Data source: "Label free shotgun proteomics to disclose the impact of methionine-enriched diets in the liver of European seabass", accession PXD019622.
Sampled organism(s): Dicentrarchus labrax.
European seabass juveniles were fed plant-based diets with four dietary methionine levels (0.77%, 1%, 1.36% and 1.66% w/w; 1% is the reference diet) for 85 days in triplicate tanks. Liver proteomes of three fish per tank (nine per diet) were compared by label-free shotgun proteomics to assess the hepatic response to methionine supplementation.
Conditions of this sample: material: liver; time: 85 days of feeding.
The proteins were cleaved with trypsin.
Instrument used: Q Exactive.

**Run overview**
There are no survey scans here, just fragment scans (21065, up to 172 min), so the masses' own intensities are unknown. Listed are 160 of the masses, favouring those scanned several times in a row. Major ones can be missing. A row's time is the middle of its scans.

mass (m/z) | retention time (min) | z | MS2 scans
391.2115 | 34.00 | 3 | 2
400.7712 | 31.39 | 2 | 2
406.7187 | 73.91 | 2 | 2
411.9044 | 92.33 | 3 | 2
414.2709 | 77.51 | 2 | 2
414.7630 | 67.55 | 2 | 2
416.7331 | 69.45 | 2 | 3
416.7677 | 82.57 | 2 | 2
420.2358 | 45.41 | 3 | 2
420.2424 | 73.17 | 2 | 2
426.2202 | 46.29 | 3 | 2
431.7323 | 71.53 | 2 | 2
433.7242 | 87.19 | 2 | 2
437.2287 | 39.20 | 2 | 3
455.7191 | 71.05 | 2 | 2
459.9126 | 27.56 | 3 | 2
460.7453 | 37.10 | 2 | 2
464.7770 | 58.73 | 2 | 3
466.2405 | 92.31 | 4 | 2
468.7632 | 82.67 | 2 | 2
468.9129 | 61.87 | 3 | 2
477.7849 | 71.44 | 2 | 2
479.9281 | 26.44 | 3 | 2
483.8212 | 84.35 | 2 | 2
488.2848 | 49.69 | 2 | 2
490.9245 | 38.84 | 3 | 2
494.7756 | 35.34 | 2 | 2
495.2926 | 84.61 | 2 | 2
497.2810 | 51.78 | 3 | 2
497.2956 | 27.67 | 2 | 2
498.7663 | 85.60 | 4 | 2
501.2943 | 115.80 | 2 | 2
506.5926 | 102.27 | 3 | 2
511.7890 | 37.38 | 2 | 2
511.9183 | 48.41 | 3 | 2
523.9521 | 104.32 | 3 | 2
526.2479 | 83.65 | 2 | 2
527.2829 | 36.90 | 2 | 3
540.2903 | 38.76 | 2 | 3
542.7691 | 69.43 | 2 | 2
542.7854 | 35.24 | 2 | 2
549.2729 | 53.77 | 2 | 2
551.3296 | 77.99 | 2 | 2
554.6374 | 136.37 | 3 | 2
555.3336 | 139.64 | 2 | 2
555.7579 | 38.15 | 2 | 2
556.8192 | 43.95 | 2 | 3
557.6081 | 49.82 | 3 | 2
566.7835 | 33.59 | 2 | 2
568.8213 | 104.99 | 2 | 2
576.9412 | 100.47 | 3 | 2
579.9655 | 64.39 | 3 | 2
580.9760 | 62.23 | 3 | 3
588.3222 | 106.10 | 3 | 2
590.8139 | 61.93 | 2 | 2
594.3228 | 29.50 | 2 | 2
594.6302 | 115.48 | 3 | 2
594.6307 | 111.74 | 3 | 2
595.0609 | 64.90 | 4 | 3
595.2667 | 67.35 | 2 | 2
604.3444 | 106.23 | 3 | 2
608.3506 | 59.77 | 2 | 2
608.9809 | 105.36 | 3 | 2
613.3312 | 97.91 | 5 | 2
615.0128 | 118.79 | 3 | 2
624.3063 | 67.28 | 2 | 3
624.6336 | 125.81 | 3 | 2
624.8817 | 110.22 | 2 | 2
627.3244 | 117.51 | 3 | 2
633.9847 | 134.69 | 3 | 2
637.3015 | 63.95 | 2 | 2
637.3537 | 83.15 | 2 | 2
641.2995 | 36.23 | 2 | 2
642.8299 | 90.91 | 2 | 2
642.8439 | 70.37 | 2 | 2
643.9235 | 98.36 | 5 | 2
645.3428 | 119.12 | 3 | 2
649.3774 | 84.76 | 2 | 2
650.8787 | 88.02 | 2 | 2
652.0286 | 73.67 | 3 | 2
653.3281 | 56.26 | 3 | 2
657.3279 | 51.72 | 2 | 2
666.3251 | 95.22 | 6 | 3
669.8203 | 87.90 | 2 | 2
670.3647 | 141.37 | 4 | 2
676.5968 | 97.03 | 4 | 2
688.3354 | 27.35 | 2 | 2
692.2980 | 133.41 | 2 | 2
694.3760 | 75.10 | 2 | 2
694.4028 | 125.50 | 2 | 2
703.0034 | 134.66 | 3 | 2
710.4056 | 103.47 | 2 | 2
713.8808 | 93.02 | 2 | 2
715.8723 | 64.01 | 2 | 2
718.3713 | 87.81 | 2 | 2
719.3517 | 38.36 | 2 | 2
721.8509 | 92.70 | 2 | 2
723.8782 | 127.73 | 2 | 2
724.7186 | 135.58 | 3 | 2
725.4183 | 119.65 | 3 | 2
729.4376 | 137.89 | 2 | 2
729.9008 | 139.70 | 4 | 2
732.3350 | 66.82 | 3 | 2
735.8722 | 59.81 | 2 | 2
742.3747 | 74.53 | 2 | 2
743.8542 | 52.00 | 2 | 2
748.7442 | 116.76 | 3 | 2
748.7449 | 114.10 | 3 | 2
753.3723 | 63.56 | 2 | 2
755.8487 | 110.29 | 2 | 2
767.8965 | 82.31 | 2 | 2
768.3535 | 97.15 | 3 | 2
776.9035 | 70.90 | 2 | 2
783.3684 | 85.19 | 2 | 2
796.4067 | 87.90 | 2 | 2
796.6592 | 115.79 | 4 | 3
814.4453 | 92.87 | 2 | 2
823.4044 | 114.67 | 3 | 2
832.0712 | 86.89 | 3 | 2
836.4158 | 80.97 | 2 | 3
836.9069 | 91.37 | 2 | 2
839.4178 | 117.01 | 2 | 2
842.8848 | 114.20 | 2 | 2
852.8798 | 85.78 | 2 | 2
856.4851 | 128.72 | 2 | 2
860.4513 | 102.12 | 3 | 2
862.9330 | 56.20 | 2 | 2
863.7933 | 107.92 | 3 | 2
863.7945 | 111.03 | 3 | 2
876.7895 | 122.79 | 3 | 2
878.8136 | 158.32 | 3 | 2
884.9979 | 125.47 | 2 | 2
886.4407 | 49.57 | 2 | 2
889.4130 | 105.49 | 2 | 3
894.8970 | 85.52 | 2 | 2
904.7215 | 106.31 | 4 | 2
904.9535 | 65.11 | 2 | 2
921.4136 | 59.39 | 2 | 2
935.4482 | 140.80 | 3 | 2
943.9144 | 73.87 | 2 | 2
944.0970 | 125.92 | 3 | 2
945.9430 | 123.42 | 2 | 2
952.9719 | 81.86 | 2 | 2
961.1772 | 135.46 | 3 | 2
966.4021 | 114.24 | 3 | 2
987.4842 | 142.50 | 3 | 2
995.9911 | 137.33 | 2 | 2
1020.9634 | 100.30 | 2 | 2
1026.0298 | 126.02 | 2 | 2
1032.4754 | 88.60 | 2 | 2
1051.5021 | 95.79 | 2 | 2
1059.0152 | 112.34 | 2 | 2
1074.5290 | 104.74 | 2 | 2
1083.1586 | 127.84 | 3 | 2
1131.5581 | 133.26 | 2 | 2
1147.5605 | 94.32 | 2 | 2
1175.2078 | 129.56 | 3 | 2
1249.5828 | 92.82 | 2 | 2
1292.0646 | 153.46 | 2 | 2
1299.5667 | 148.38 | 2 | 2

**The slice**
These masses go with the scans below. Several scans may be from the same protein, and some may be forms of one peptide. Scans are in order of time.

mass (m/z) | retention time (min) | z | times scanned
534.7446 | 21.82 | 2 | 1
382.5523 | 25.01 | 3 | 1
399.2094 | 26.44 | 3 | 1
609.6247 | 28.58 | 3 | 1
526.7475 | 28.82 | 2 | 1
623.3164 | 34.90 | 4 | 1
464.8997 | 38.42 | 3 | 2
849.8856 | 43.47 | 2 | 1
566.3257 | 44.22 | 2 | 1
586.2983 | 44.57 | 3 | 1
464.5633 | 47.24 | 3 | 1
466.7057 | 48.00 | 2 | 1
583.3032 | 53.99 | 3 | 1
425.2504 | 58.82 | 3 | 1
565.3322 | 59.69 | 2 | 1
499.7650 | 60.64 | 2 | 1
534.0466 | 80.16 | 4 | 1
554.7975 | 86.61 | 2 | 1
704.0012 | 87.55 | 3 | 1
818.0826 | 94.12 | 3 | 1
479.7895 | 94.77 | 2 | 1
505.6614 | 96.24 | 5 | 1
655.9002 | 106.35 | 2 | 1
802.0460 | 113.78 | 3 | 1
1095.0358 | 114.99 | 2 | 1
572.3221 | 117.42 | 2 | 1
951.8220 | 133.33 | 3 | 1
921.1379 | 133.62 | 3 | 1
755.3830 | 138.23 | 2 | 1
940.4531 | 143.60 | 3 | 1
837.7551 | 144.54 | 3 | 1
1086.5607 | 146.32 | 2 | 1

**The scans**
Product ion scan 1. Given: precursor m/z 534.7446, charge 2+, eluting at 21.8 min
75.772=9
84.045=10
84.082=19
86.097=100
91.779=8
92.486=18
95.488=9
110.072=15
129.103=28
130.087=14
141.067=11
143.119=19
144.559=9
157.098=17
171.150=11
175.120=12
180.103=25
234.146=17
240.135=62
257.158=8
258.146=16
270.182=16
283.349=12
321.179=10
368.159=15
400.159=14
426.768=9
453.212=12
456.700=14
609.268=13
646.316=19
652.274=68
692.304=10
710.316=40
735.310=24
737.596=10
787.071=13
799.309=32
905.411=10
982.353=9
Proposed sequence: VGLM(+15.99)GC(+57.02)NSSK (very high)
Interpreted peaks: 234.146 (y(2)) | 321.179 (y(3)) | 652.274 (y(6)) | 799.309 (y(7)) | 400.159 (y(7)++) | 456.700 (y(8)++) | 157.098 (b(2)) | 270.182 (b(3)) | 130.087 (y(1)-NH3) | 735.310 (y(7)-CH4SO) | 368.159 (y(7)-CH4SO++) | 129.103 (a(2)) | 84.082 (immonium K-NH3) | 86.097 (immonium L/I)

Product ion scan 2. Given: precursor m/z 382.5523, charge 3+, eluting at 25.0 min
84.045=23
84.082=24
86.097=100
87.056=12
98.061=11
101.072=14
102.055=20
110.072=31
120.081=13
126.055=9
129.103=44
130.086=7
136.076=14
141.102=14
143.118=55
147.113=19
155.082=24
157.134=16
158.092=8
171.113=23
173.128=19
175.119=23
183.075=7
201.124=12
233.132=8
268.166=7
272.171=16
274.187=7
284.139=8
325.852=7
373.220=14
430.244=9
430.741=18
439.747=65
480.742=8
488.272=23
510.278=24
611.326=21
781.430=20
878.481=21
Proposed sequence: VAPPGLTHTPR (very high)
Interpreted peaks: 175.119 (y(1)) | 272.171 (y(2)) | 373.220 (y(3)) | 510.278 (y(4)) | 611.326 (y(5)) | 781.430 (y(7)) | 878.481 (y(8)) | 439.747 (y(8)++) | 488.272 (y(9)++) | 325.852 (y(9)+++) | 171.113 (b(2)) | 268.166 (b(3)) | 158.092 (y(1)-NH3) | 430.741 (y(8)-H2O++) | 143.118 (a(2)) | 155.082 (int. PG) | 86.097 (immonium L/I) | 110.072 (immonium H)

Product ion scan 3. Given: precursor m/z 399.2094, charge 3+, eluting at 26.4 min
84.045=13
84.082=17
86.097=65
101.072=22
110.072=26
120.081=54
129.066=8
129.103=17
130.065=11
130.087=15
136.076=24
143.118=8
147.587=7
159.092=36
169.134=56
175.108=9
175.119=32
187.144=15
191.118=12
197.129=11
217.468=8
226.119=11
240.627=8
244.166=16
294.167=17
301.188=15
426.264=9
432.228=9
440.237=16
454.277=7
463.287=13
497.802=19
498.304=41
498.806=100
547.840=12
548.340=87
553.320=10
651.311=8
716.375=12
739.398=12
Proposed sequence: RHWGGGIMGPK (very high)
Interpreted peaks: 244.166 (y(2)) | 301.188 (y(3)) | 432.228 (y(4)) | 716.375 (y(8)) | 294.167 (b(2)) | 147.587 (b(2)++) | 240.627 (b(3)++) | 651.311 (b(6)) | 129.103 (y(1)-H2O) | 130.087 (y(1)-NH3) | 84.082 (immonium K-NH3) | 86.097 (immonium L/I) | 110.072 (immonium H) | 159.092 (immonium W)

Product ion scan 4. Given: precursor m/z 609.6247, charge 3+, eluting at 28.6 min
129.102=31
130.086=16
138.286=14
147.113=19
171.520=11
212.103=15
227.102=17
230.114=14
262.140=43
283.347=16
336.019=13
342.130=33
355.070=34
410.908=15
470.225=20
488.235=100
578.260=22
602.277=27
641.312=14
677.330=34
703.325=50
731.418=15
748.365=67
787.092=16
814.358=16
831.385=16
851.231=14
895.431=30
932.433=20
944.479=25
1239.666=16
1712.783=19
Proposed sequence: KTC(+57.02)TSVAFTQTNPEDK (very high)
Interpreted peaks: 147.113 (y(1)) | 262.140 (y(2)) | 488.235 (y(4)) | 602.277 (y(5)) | 703.325 (y(6)) | 831.385 (y(7)) | 932.433 (y(8)) | 578.260 (b(5)) | 677.330 (b(6)) | 748.365 (b(7)) | 895.431 (b(8)) | 129.102 (y(1)-H2O) | 130.086 (y(1)-NH3) | 470.225 (y(4)-H2O) | 814.358 (y(7)-NH3) | 212.103 (int. NP) | 227.102 (int. PE) | 230.114 (int. TQ) | 342.130 (int. PED)

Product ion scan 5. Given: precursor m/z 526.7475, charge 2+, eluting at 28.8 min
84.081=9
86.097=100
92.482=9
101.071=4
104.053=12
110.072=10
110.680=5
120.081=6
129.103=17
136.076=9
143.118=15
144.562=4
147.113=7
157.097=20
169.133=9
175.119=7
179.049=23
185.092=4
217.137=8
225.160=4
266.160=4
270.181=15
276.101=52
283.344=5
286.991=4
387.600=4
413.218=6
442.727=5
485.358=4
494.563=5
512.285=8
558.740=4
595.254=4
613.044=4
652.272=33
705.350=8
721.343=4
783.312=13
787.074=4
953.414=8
Compared with scan 1, this peptide measures about 15.99 Da lighter. The peaks in common include scan 1's b(2), b(3) and y(6). Shifted by that mass: scan 1's y(7) to 783.312.
Proposed sequence: VGLMGC(+57.02)NSSK (very high)
Interpreted peaks: 147.113 (y(1)) | 595.254 (y(5)) | 652.272 (y(6)) | 783.312 (y(7)) | 953.414 (y(9)) | 157.097 (b(2)) | 270.181 (b(3)) | 129.103 (a(2)) | 84.081 (immonium K-NH3) | 86.097 (immonium L/I) | 104.053 (immonium M)

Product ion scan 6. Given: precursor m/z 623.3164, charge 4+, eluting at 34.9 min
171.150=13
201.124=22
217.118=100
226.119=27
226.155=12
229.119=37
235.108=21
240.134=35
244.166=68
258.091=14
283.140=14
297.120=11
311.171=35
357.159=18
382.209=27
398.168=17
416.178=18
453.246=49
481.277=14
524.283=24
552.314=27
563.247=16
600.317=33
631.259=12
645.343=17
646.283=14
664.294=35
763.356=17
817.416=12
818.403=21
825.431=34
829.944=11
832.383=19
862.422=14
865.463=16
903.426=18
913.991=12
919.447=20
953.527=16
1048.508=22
Proposed sequence: GDKDFTPAAAQVAHQKPQPC(+57.02)VPK (high)
Interpreted peaks: 244.166 (y(2)) | 600.317 (y(5)) | 825.431 (y(7)) | 953.527 (y(8)) | 645.343 (y(11)++) | 829.944 (y(15)++) | 865.463 (y(16)++) | 913.991 (y(17)++) | 416.178 (b(4)) | 563.247 (b(5)) | 664.294 (b(6)) | 832.383 (b(8)) | 903.426 (b(9)) | 226.155 (y(2)-H2O) | 283.140 (b(3)-H2O) | 398.168 (b(4)-H2O) | 646.283 (b(6)-H2O) | 240.134 (int. PAA) | 311.171 (int. PAAA) | 357.159 (int. PC(+57.02)V)

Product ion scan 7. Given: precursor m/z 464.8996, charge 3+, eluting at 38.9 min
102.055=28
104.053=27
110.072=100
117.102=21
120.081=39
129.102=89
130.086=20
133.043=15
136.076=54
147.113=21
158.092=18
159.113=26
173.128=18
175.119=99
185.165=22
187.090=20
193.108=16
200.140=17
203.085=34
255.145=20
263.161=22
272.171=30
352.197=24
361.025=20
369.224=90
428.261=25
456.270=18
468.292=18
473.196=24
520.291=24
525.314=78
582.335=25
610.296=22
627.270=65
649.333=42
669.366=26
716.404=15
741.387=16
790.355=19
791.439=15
Proposed sequence: HMFGPGPSNVPPR (very high)
Interpreted peaks: 175.119 (y(1)) | 272.171 (y(2)) | 369.224 (y(3)) | 468.292 (y(4)) | 582.335 (y(5)) | 669.366 (y(6)) | 473.196 (b(4)) | 627.270 (b(6)) | 158.092 (y(1)-NH3) | 255.145 (y(2)-NH3) | 352.197 (y(3)-NH3) | 104.053 (immonium M) | 110.072 (immonium H) | 120.081 (immonium F)

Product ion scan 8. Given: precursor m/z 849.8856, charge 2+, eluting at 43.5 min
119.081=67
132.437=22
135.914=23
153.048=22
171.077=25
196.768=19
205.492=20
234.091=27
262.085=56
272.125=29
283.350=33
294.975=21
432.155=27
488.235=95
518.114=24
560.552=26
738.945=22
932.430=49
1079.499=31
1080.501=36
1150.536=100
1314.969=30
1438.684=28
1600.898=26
Proposed sequence: TC(+57.02)TSVAFTQTNPEDK (high)
Interpreted peaks: 488.235 (y(4)) | 932.430 (y(8)) | 1079.499 (y(9)) | 1150.536 (y(10)) | 262.085 (b(2)) | 432.155 (b(4)-H2O) | 234.091 (a(2)) | 1080.501 (y(9) M+1)

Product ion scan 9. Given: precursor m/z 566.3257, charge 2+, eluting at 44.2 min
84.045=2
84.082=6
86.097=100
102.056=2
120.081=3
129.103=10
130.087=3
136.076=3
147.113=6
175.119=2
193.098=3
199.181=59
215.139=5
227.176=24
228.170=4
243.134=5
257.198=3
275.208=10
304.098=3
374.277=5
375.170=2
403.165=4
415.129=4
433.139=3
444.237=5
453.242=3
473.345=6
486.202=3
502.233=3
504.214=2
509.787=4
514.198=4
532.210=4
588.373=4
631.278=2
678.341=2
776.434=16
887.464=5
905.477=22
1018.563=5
Proposed sequence: ILEGMDVVKK (very high)
Interpreted peaks: 147.113 (y(1)) | 275.208 (y(2)) | 374.277 (y(3)) | 473.345 (y(4)) | 588.373 (y(5)) | 776.434 (y(7)) | 905.477 (y(8)) | 453.242 (y(8)++) | 1018.563 (y(9)) | 509.787 (y(9)++) | 227.176 (b(2)) | 129.103 (y(1)-H2O) | 130.087 (y(1)-NH3) | 257.198 (y(2)-H2O) | 887.464 (y(8)-H2O) | 444.237 (y(8)-H2O++) | 199.181 (a(2)) | 215.139 (int. LE-CO) | 228.170 (int. VK) | 243.134 (int. LE) | 304.098 (int. GMD) | 403.165 (int. GMDV) | 433.139 (int. EGMD) | 84.045 (immonium E-H2O) | 84.082 (immonium K-NH3) | 86.097 (immonium L/I) | 102.056 (immonium E)

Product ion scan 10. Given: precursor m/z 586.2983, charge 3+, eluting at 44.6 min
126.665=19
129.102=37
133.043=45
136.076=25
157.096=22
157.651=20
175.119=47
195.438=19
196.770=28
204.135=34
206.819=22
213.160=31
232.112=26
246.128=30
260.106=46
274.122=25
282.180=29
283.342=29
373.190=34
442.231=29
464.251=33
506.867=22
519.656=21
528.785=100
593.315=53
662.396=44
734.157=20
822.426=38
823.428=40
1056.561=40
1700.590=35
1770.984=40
Proposed sequence: VC(+57.02)LVNDPRPQNPYGK (high)
Interpreted peaks: 204.135 (y(2)) | 464.251 (y(4)) | 1056.561 (y(9)) | 528.785 (y(9)++) | 260.106 (b(2)) | 373.190 (b(3)) | 129.102 (y(1)-H2O) | 232.112 (a(2)) | 442.231 (int. LVND) | 593.315 (int. PRPQN) | 133.043 (immonium C(cam)) | 136.076 (immonium Y)

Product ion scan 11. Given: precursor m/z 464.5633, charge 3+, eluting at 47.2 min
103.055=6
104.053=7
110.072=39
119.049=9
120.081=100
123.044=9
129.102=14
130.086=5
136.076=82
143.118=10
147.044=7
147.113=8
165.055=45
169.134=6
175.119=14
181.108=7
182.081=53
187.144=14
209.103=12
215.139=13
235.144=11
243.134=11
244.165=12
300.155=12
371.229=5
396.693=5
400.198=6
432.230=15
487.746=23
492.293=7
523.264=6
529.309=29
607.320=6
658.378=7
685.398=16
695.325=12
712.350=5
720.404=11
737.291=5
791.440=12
Proposed sequence: VYHHTGPVTAFY (moderate)
Interpreted peaks: 182.081 (y(1)) | 400.198 (b(3)) | 695.325 (b(6)) | 396.693 (b(7)++) | 487.746 (b(9)-H2O++) | 523.264 (b(10)-H2O++) | 235.144 (a(2)) | 110.072 (immonium H) | 120.081 (immonium F) | 136.076 (immonium Y)

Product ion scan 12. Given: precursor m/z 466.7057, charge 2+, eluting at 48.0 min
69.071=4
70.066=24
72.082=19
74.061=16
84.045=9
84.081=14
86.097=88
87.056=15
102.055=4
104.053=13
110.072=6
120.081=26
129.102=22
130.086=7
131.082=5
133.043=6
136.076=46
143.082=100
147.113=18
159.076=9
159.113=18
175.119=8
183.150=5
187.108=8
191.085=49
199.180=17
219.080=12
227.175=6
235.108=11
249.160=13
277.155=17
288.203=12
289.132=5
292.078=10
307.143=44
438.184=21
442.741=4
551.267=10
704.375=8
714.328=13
Proposed sequence: SMYLMC(+57.02)K (very high)
Interpreted peaks: 147.113 (y(1)) | 307.143 (y(2)) | 438.184 (y(3)) | 551.267 (y(4)) | 714.328 (y(5)) | 219.080 (b(2)) | 129.102 (y(1)-H2O) | 130.086 (y(1)-NH3) | 289.132 (y(2)-H2O) | 191.085 (a(2)) | 249.160 (int. YL-CO) | 277.155 (int. YL) | 292.078 (int. MC(+57.02)) | 84.081 (immonium K-NH3) | 86.097 (immonium L/I) | 104.053 (immonium M) | 133.043 (immonium C(cam)) | 136.076 (immonium Y)

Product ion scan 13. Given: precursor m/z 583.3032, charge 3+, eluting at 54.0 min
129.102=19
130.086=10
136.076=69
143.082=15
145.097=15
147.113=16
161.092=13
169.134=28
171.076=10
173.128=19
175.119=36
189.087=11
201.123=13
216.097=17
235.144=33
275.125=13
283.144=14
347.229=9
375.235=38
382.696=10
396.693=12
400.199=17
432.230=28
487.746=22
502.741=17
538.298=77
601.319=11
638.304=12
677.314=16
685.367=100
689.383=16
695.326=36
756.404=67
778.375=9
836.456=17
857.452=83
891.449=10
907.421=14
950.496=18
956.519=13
Proposed sequence: VYHHTGPVTAFYSLR (very high)
Interpreted peaks: 175.119 (y(1)) | 375.235 (y(3)) | 538.298 (y(4)) | 685.367 (y(5)) | 756.404 (y(6)) | 857.452 (y(7)) | 956.519 (y(8)) | 400.199 (b(3)) | 638.304 (b(5)) | 695.326 (b(6)) | 396.693 (b(7)++) | 891.449 (b(8)) | 677.314 (b(6)-H2O) | 487.746 (b(9)-H2O++) | 235.144 (a(2)) | 173.128 (int. VT-CO) | 201.123 (int. VT) | 275.125 (int. HH) | 136.076 (immonium Y)

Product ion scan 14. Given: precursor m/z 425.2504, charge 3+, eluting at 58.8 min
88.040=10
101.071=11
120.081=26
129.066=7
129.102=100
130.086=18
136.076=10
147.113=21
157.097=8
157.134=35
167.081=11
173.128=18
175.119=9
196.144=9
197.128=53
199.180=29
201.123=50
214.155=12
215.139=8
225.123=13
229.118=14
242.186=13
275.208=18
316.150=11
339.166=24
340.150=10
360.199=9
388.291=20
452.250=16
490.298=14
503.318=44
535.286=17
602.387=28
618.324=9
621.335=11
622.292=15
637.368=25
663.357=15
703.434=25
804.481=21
Proposed sequence: QLDLTTVDLKK (very high)
Interpreted peaks: 147.113 (y(1)) | 275.208 (y(2)) | 388.291 (y(3)) | 503.318 (y(4)) | 602.387 (y(5)) | 703.434 (y(6)) | 804.481 (y(7)) | 129.102 (y(1)-H2O) | 130.086 (y(1)-NH3) | 225.123 (b(2)-NH3) | 339.166 (b(3)-H2O) | 340.150 (b(3)-NH3) | 452.250 (b(4)-H2O) | 101.071 (a(1)) | 214.155 (a(2)) | 637.368 (parent++) | 316.150 (int. TVD) | 88.040 (immonium D)

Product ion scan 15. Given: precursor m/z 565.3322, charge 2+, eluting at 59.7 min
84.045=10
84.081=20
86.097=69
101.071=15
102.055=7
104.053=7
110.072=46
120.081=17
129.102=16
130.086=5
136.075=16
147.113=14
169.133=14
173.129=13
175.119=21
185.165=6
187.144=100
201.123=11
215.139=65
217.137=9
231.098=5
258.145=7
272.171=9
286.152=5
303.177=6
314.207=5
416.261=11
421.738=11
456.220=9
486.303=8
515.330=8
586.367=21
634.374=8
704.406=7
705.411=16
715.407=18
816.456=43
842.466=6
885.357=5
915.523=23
Proposed sequence: TLVTEAVIQR (very high)
Interpreted peaks: 175.119 (y(1)) | 303.177 (y(2)) | 416.261 (y(3)) | 515.330 (y(4)) | 586.367 (y(5)) | 715.407 (y(6)) | 816.456 (y(7)) | 915.523 (y(8)) | 215.139 (b(2)) | 314.207 (b(3)) | 286.152 (y(2)-NH3) | 187.144 (a(2)) | 173.129 (int. VT-CO) | 201.123 (int. VT) | 231.098 (int. TE) | 84.045 (immonium E-H2O) | 86.097 (immonium L/I) | 101.071 (immonium Q) | 102.055 (immonium E)

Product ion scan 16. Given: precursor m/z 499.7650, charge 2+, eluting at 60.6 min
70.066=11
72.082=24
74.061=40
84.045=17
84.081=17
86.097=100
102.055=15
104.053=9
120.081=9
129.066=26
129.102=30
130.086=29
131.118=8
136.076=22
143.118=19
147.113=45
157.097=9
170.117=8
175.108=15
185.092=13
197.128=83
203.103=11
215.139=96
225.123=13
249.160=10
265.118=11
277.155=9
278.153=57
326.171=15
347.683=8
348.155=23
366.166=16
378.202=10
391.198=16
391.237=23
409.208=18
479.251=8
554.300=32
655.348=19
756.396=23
Proposed sequence: EITTYIMK (very high)
Interpreted peaks: 147.113 (y(1)) | 278.153 (y(2)) | 391.237 (y(3)) | 554.300 (y(4)) | 655.348 (y(5)) | 756.396 (y(6)) | 129.102 (y(1)-H2O) | 130.086 (y(1)-NH3) | 225.123 (b(2)-H2O) | 326.171 (b(3)-H2O) | 102.055 (a(1)) | 215.139 (a(2)) | 175.108 (int. TT-CO) | 185.092 (int. TT-H2O) | 203.103 (int. TT) | 249.160 (int. YI-CO) | 265.118 (int. TY) | 277.155 (int. YI) | 348.155 (int. TTY-H2O) | 366.166 (int. TTY) | 378.202 (int. TYI) | 479.251 (int. ITTY) | 74.061 (immonium T) | 84.045 (immonium E-H2O) | 84.081 (immonium K-NH3) | 86.097 (immonium L/I) | 104.053 (immonium M) | 136.076 (immonium Y)

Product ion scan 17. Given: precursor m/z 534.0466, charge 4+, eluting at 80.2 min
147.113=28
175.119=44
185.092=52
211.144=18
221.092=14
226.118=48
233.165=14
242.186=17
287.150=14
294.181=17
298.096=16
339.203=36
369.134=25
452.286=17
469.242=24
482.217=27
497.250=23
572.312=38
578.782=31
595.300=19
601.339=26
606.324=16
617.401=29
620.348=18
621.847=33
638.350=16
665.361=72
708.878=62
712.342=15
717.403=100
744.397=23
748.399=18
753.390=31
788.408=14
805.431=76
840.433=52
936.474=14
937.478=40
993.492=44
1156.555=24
Proposed sequence: LKPQLLQGVYGMGFNRPSK (high)
Interpreted peaks: 147.113 (y(1)) | 601.339 (y(5)) | 805.431 (y(7)) | 936.474 (y(8)) | 993.492 (y(9)) | 497.250 (y(9)++) | 1156.555 (y(10)) | 578.782 (y(10)++) | 242.186 (b(2)) | 788.408 (y(7)-NH3) | 712.342 (y(13)-NH3++) | 339.203 (int. PQL) | 452.286 (int. PQLL)

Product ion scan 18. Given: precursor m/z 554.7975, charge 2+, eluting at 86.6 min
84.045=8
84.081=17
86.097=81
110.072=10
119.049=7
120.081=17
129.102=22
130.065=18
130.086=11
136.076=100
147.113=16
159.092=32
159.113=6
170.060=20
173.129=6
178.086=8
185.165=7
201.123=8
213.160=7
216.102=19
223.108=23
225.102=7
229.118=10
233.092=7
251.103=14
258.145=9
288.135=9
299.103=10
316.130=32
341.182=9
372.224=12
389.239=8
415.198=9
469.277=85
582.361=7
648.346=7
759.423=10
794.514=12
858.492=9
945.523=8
Proposed sequence: YSVEQLLEK (very high)
Interpreted peaks: 147.113 (y(1)) | 389.239 (y(3)) | 759.423 (y(6)) | 858.492 (y(7)) | 945.523 (y(8)) | 251.103 (b(2)) | 129.102 (y(1)-H2O) | 130.086 (y(1)-NH3) | 258.145 (y(2)-H2O) | 233.092 (b(2)-H2O) | 223.108 (a(2)) | 201.123 (int. VE-CO) | 229.118 (int. VE) | 84.045 (immonium E-H2O) | 84.081 (immonium K-NH3) | 86.097 (immonium L/I) | 136.076 (immonium Y)

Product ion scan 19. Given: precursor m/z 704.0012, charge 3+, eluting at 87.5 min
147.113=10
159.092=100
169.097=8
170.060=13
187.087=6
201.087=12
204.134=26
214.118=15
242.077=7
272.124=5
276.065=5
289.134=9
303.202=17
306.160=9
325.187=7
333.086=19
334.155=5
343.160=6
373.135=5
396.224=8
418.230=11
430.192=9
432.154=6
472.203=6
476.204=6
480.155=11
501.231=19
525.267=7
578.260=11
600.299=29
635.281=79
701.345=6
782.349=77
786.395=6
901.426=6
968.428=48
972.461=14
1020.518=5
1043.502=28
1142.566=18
Proposed sequence: AAAESIKDGEAVWFGC(+57.02)DVGK (very high)
Interpreted peaks: 147.113 (y(1)) | 204.134 (y(2)) | 303.202 (y(3)) | 418.230 (y(4)) | 578.260 (y(5)) | 635.281 (y(6)) | 782.349 (y(7)) | 968.428 (y(8)) | 214.118 (b(3)) | 343.160 (b(4)) | 430.192 (b(5)) | 786.395 (b(8)) | 972.461 (b(10)) | 1043.502 (b(11)) | 1142.566 (b(12)) | 476.204 (y(8)-NH3++) | 525.267 (b(6)-H2O) | 201.087 (int. AE) | 272.124 (int. AAE) | 276.065 (int. C(+57.02)D) | 306.160 (int. WF-CO) | 333.086 (int. GC(+57.02)D) | 334.155 (int. WF) | 373.135 (int. DGEA) | 432.154 (int. GC(+57.02)DV) | 480.155 (int. FGC(+57.02)D) | 159.092 (immonium W)

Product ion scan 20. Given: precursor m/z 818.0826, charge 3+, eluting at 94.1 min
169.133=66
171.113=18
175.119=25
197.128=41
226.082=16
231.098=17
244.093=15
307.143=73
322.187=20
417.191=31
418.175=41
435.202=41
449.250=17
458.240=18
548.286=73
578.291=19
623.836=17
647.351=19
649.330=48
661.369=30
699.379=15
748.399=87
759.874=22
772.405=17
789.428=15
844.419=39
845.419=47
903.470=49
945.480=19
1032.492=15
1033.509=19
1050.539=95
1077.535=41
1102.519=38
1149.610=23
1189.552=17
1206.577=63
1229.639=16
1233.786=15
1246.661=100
Proposed sequence: TPLHEAVASGNEPVFNQLLQC(+57.02)K (very high)
Interpreted peaks: 307.143 (y(2)) | 435.202 (y(3)) | 548.286 (y(4)) | 661.369 (y(5)) | 789.428 (y(6)) | 903.470 (y(7)) | 1050.539 (y(8)) | 1149.610 (y(9)) | 1246.661 (y(10)) | 623.836 (y(10)++) | 449.250 (b(4)) | 578.291 (b(5)) | 649.330 (b(6)) | 748.399 (b(7)) | 1077.535 (b(11)) | 1206.577 (b(12)) | 417.191 (y(3)-H2O) | 418.175 (y(3)-NH3) | 772.405 (y(6)-NH3) | 1033.509 (y(8)-NH3) | 1229.639 (y(10)-NH3) | 945.480 (b(10)-H2O) | 1189.552 (b(12)-NH3) | 171.113 (a(2)) | 169.133 (int. PV-CO) | 197.128 (int. PV) | 226.082 (int. NE-H2O) | 244.093 (int. NE) | 458.240 (int. PVFN) | 647.351 (int. PLHEAV) | 699.379 (int. PVFNQL)

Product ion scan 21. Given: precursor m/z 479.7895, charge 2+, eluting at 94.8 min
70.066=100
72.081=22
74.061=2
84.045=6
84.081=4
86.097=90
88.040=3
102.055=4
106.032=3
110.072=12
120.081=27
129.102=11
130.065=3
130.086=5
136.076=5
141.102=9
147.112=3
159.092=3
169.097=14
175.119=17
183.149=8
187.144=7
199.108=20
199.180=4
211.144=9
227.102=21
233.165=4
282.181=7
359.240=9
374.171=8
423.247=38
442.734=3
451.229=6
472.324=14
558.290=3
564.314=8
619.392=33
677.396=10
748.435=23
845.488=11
Proposed sequence: IPALLFER (high)
Interpreted peaks: 175.119 (y(1)) | 451.229 (y(3)) | 564.314 (y(4)) | 677.396 (y(5)) | 748.435 (y(6)) | 845.488 (y(7)) | 423.247 (y(7)++) | 211.144 (b(2)) | 282.181 (b(3)) | 183.149 (a(2)) | 141.102 (int. PA-CO) | 169.097 (int. PA) | 70.066 (immonium P) | 84.045 (immonium E-H2O) | 86.097 (immonium L/I) | 102.055 (immonium E) | 120.081 (immonium F)

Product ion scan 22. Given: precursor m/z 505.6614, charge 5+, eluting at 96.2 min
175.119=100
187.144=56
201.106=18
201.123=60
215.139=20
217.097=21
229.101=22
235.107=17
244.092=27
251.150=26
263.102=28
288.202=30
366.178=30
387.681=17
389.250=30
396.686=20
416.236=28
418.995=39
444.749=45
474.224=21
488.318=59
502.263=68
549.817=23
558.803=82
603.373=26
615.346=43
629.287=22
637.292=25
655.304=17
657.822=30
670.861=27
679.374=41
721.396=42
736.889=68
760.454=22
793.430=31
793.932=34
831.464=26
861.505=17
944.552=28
Proposed sequence: FDLHTTSHIDQLLDREDVTLR (very high)
Interpreted peaks: 175.119 (y(1)) | 288.202 (y(2)) | 389.250 (y(3)) | 488.318 (y(4)) | 444.749 (y(7)++) | 502.263 (y(8)++) | 558.803 (y(9)++) | 615.346 (y(10)++) | 679.374 (y(11)++) | 736.889 (y(12)++) | 793.430 (y(13)++) | 263.102 (b(2)) | 670.861 (y(11)-NH3++) | 235.107 (a(2)) | 187.144 (int. TL-CO) | 201.123 (int. VT) | 215.139 (int. TL) | 244.092 (int. DQ) | 251.150 (int. LH) | 366.178 (int. DLH) | 793.932 (y(13)++ M+1)

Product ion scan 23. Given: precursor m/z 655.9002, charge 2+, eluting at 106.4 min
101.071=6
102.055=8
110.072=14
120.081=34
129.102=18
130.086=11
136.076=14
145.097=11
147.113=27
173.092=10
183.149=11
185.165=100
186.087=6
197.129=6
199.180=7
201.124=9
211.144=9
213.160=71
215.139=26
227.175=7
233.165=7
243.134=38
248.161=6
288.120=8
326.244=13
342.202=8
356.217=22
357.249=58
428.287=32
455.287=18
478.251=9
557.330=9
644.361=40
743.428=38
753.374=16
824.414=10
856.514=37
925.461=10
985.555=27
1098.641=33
Proposed sequence: VILELVSEAPIK (very high)
Interpreted peaks: 147.113 (y(1)) | 357.249 (y(3)) | 428.287 (y(4)) | 557.330 (y(5)) | 644.361 (y(6)) | 743.428 (y(7)) | 856.514 (y(8)) | 985.555 (y(9)) | 1098.641 (y(10)) | 213.160 (b(2)) | 326.244 (b(3)) | 455.287 (b(4)) | 129.102 (y(1)-H2O) | 130.086 (y(1)-NH3) | 185.165 (a(2)) | 183.149 (int. PI-CO) | 199.180 (int. IL-CO) | 211.144 (int. PI) | 215.139 (int. LE-CO) | 227.175 (int. IL) | 243.134 (int. LE) | 288.120 (int. SEA) | 342.202 (int. ELV) | 356.217 (int. ILE) | 102.055 (immonium E)

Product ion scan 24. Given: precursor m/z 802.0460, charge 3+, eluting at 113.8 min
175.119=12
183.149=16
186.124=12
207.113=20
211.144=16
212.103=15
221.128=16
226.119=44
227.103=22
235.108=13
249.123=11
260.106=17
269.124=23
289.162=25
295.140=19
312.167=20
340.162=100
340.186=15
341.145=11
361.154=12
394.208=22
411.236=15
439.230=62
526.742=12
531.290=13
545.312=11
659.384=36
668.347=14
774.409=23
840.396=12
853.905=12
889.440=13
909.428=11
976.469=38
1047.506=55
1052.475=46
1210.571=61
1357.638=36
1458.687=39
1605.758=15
Proposed sequence: unassigned
Seems to contain ions of: YASIC(+57.02)QMHGIVPIVEPEILPDGDHDLQR/4 at m/z 801.40, with 175.119 (y(1)) | 235.108 (b(2)) | 531.290 (y(4)) | 668.347 (y(5)) | 840.396 (y(7)) | 1052.475 (y(9)) | 1357.638 (b(12))

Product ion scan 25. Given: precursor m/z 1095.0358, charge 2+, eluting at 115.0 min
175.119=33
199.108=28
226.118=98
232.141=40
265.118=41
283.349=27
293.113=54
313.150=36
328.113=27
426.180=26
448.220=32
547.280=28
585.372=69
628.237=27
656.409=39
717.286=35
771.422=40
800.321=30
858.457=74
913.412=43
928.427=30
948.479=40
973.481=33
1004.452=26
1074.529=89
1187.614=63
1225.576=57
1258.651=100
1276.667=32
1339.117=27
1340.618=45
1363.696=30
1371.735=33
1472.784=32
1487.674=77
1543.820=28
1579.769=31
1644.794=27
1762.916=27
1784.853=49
Proposed sequence: SDPQSMATIAITDSPDDIALK (high)
Interpreted peaks: 771.422 (y(7)) | 858.457 (y(8)) | 973.481 (y(9)) | 1074.529 (y(10)) | 1187.614 (y(11)) | 1258.651 (y(12)) | 1371.735 (y(13)) | 1472.784 (y(14)) | 1543.820 (y(15)) | 717.286 (b(7)) | 628.237 (b(6)-H2O) | 800.321 (b(8)-H2O) | 913.412 (b(9)-H2O) | 313.150 (int. PQS) | 328.113 (int. PDD)

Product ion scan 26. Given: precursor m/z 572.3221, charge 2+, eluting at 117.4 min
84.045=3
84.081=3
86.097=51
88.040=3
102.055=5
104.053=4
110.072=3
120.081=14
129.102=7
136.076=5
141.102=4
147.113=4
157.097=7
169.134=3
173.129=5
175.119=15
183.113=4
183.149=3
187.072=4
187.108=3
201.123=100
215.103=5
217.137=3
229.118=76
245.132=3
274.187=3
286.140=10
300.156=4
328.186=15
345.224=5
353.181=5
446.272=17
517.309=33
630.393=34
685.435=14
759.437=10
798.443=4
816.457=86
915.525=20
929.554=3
Proposed sequence: DLVGELATAVR (very high)
Interpreted peaks: 175.119 (y(1)) | 274.187 (y(2)) | 345.224 (y(3)) | 446.272 (y(4)) | 517.309 (y(5)) | 630.393 (y(6)) | 759.437 (y(7)) | 816.457 (y(8)) | 915.525 (y(9)) | 229.118 (b(2)) | 328.186 (b(3)) | 798.443 (y(8)-H2O) | 88.040 (a(1)) | 201.123 (a(2)) | 129.102 (int. VG-CO) | 157.097 (int. VG) | 187.072 (int. GE) | 286.140 (int. VGE) | 300.156 (int. GEL) | 84.045 (immonium E-H2O) | 86.097 (immonium L/I) | 102.055 (immonium E)

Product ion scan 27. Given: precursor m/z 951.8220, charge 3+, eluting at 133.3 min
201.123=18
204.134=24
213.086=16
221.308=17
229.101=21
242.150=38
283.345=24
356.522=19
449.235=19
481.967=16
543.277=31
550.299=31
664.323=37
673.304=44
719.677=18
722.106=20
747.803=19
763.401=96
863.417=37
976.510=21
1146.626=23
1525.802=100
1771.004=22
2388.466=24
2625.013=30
Proposed sequence: IQETALPMMLAEPPQNLIAQSQSGTGK (high)
Interpreted peaks: 204.134 (y(2)) | 449.235 (y(5)) | 664.323 (y(7)) | 863.417 (y(9)) | 976.510 (y(10)) | 1525.802 (y(15)) | 763.401 (y(15)++) | 242.150 (b(2)) | 543.277 (b(5)) | 229.101 (int. PM) | 550.299 (int. PPQNL) | 673.304 (int. PMMLAE)

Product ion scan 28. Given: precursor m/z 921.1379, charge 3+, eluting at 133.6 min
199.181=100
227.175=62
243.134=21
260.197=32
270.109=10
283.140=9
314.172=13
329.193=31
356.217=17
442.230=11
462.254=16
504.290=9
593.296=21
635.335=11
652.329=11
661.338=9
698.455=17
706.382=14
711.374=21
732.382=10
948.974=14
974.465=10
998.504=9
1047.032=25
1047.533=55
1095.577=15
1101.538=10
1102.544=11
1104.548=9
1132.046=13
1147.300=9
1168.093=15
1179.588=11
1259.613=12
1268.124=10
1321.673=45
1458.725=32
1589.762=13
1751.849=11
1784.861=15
Proposed sequence: ILEAGANPVIGHMHPEIFEIMSDIK (very high)
Interpreted peaks: 260.197 (y(2)) | 462.254 (y(4)) | 593.296 (y(5)) | 706.382 (y(6)) | 1095.577 (y(9)) | 1321.673 (y(11)) | 661.338 (y(11)++) | 1458.725 (y(12)) | 1589.762 (y(13)) | 948.974 (y(16)++) | 998.504 (y(17)++) | 1047.032 (y(18)++) | 1168.093 (y(21)++) | 1268.124 (y(23)++) | 227.175 (b(2)) | 356.217 (b(3)) | 1259.613 (y(23)-NH3++) | 652.329 (b(7)-NH3) | 199.181 (a(2)) | 243.134 (int. LE) | 283.140 (int. ANP) | 314.172 (int. LEA) | 504.290 (int. PVIGH) | 635.335 (int. PVIGHM) | 1047.533 (y(18)++ M+1)

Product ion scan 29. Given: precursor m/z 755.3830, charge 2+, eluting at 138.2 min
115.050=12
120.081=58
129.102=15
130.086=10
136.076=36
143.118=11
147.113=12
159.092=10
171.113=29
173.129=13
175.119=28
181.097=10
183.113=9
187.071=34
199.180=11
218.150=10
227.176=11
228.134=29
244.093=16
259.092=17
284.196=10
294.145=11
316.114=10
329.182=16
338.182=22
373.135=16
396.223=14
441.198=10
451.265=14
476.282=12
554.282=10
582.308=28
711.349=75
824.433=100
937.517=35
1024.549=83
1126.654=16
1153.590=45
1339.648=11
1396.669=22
Proposed sequence: LGGEESLLEMLYR (very high)
Interpreted peaks: 175.119 (y(1)) | 338.182 (y(2)) | 451.265 (y(3)) | 582.308 (y(4)) | 711.349 (y(5)) | 824.433 (y(6)) | 937.517 (y(7)) | 1024.549 (y(8)) | 1153.590 (y(9)) | 1339.648 (y(11)) | 1396.669 (y(12)) | 171.113 (b(2)) | 228.134 (b(3)) | 143.118 (a(2)) | 115.050 (int. GG) | 187.071 (int. GE) | 199.180 (int. LL-CO) | 227.176 (int. LL) | 244.093 (int. GGE) | 259.092 (int. EE) | 316.114 (int. GEE) | 373.135 (int. GGEE) | 136.076 (immonium Y)

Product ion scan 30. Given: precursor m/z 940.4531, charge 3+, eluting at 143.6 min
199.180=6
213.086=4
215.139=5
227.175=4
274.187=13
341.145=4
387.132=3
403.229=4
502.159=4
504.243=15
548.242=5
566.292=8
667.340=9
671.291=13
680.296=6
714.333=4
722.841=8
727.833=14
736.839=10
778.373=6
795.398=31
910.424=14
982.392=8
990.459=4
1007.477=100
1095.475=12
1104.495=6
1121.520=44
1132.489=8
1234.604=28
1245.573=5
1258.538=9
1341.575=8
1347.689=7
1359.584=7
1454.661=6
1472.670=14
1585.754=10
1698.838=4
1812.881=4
Proposed sequence: not identified

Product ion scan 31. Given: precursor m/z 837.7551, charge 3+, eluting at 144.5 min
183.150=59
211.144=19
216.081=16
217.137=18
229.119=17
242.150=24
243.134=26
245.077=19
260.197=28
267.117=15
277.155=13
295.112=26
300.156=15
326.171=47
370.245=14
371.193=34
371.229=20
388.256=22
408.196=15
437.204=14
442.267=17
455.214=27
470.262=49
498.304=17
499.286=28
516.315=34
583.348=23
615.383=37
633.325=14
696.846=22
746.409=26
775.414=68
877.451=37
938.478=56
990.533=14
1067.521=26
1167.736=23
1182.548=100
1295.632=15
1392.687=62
Proposed sequence: AGLEVIYMIEPIDEYC(+57.02)VQQLK (very high)
Interpreted peaks: 260.197 (y(2)) | 388.256 (y(3)) | 516.315 (y(4)) | 615.383 (y(5)) | 775.414 (y(6)) | 938.478 (y(7)) | 1067.521 (y(8)) | 1182.548 (y(9)) | 1295.632 (y(10)) | 1392.687 (y(11)) | 696.846 (y(11)++) | 242.150 (b(3)) | 371.193 (b(4)) | 470.262 (b(5)) | 583.348 (b(6)) | 746.409 (b(7)) | 877.451 (b(8)) | 990.533 (b(9)) | 370.245 (y(3)-H2O) | 371.229 (y(3)-NH3) | 498.304 (y(4)-H2O) | 499.286 (y(4)-NH3) | 442.267 (a(5)) | 183.150 (int. PI-CO) | 211.144 (int. PI) | 229.119 (int. EV) | 243.134 (int. LE) | 245.077 (int. DE) | 267.117 (int. YM-CO) | 277.155 (int. IY) | 295.112 (int. YM) | 300.156 (int. GLE) | 326.171 (int. PID) | 408.196 (int. IYM) | 455.214 (int. EPID)

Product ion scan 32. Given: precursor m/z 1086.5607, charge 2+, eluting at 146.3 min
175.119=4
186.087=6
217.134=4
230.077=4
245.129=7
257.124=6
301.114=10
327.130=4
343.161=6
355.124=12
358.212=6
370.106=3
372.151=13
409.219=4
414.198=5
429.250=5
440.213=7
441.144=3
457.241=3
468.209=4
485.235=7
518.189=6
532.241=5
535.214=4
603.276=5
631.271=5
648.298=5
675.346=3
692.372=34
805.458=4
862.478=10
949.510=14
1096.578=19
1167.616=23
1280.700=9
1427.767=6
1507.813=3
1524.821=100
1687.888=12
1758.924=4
Proposed sequence: LDNAAYPFLAFSGIPSVSFR (very high)
Interpreted peaks: 175.119 (y(1)) | 409.219 (y(3)) | 692.372 (y(6)) | 805.458 (y(7)) | 862.478 (y(8)) | 949.510 (y(9)) | 1096.578 (y(10)) | 1167.616 (y(11)) | 1280.700 (y(12)) | 1427.767 (y(13)) | 1524.821 (y(14)) | 1687.888 (y(15)) | 1758.924 (y(16)) | 343.161 (b(3)) | 414.198 (b(4)) | 485.235 (b(5)) | 648.298 (b(6)) | 675.346 (y(6)-NH3) | 468.209 (b(5)-NH3) | 631.271 (b(6)-NH3) | 457.241 (a(5)) | 186.087 (int. NA) | 217.134 (int. PF-CO) | 230.077 (int. DN) | 245.129 (int. PF) | 257.124 (int. NAA) | 301.114 (int. DNA) | 358.212 (int. PFL) | 372.151 (int. DNAA) | 429.250 (int. PFLA)

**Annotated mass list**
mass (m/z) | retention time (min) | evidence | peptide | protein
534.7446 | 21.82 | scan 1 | VGLM(+15.99)GC(+57.02)NSSK | Alanine--glyoxylate aminotransferase (A0A8C4I0Z6)
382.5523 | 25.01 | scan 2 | VAPPGLTHTPR | atp1b1b
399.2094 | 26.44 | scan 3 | RHWGGGIMGPK | 60S ribosomal protein L7a (A0A8C4D8M6)
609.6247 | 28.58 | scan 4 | KTC(+57.02)TSVAFTQTNPEDK | 60S ribosomal protein L7a (A0A8C4D8M6)
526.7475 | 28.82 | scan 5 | VGLMGC(+57.02)NSSK | Alanine--glyoxylate aminotransferase (A0A8C4I0Z6)
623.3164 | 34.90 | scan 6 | GDKDFTPAAAQVAHQKPQPC(+57.02)VPK | DAP1
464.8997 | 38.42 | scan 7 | HMFGPGPSNVPPR | Alanine--glyoxylate aminotransferase (A0A8C4I0Z6)
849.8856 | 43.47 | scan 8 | TC(+57.02)TSVAFTQTNPEDK | 60S ribosomal protein L7a (A0A8C4D8M6)
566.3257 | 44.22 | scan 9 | ILEGMDVVKK | ppib
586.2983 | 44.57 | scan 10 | VC(+57.02)LVNDPRPQNPYGK | Bleomycin hydrolase (A0A8C4E6G3)
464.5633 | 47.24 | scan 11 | VYHHTGPVTAFY (uncertain) | Alanine--glyoxylate aminotransferase (A0A8C4I0Z6), if the peptide is right
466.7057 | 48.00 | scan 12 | SMYLMC(+57.02)K | Dehydrogenase/reductase SDR family member 6 (A0A8C4DI87)
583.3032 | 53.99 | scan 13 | VYHHTGPVTAFYSLR | Alanine--glyoxylate aminotransferase (A0A8C4I0Z6)
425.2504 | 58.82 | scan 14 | QLDLTTVDLKK | manf
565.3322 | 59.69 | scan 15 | TLVTEAVIQR | wars2
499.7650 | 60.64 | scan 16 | EITTYIMK | Alanine--glyoxylate aminotransferase (A0A8C4I0Z6)
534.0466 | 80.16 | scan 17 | LKPQLLQGVYGMGFNRPSK | DDX19B
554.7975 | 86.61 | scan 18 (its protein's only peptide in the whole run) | YSVEQLLEK | Si:dkey-12j5.1 (A0A8C4ELA2) (rests on one peptide)
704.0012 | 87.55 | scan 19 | AAAESIKDGEAVWFGC(+57.02)DVGK | Bleomycin hydrolase (A0A8C4E6G3)
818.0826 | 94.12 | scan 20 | TPLHEAVASGNEPVFNQLLQC(+57.02)K | ankfy1
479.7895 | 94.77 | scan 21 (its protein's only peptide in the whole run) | IPALLFER | exo-alpha-sialidase (A0A8C4EDD9) (rests on one peptide)
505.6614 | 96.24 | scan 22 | FDLHTTSHIDQLLDREDVTLR | ppp6r2a
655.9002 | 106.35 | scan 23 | VILELVSEAPIK | hnrpkl
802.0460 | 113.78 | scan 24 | unknown | -
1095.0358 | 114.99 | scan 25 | SDPQSMATIAITDSPDDIALK | wars2
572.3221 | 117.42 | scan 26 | DLVGELATAVR | Alpha-L-fucosidase (A0A8P4KK27)
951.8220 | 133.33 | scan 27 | IQETALPMMLAEPPQNLIAQSQSGTGK | DDX19B
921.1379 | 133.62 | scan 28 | ILEAGANPVIGHMHPEIFEIMSDIK | Alanine--glyoxylate aminotransferase (A0A8C4I0Z6)
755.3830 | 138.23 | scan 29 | LGGEESLLEMLYR | ppp6r2a
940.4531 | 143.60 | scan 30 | unknown | -
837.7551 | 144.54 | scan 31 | AGLEVIYMIEPIDEYC(+57.02)VQQLK | a variant or close relative of Heat shock protein 90, alpha (cytosolic), class B member 1 (A0A8C4IHT6)
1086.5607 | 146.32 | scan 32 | LDNAAYPFLAFSGIPSVSFR | Transferrin receptor protein 1 (A0A8C4GG21)

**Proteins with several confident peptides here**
- Scans 1, 5, 7, 13, 16 and 28: 5 peptides of Alanine--glyoxylate aminotransferase (A0A8C4I0Z6). These scans cover residues 50-87, 286-300, 361-368 and 388-397 of its 419 residues. Scan 11 may belong here too.
- Scans 3, 4 and 8: 3 peptides of 60S ribosomal protein L7a (A0A8C4D8M6). These scans cover residues 188-203 and 226-236 of its 257 residues.
- Scans 10 and 19: 2 peptides of Bleomycin hydrolase (A0A8C4E6G3). These scans cover residues 275-289 and 318-337 of its 460 residues.
- Scans 15 and 25: 2 peptides of Tryptophan--tRNA ligase, mitochondrial (wars2, A0A8C4HPG9). These scans cover residues 235-255 and 309-318 of its 366 residues.
- Scans 17 and 27: 2 peptides of RNA helicase (DDX19B, E6ZFF1). These scans cover residues 108-153 of its 488 residues.
- Scans 22 and 29: 2 peptides of Protein phosphatase 6 regulatory subunit 2 (ppp6r2a, A0A8P4KSE6). These scans cover residues 5-25 and 96-108 of its 897 residues.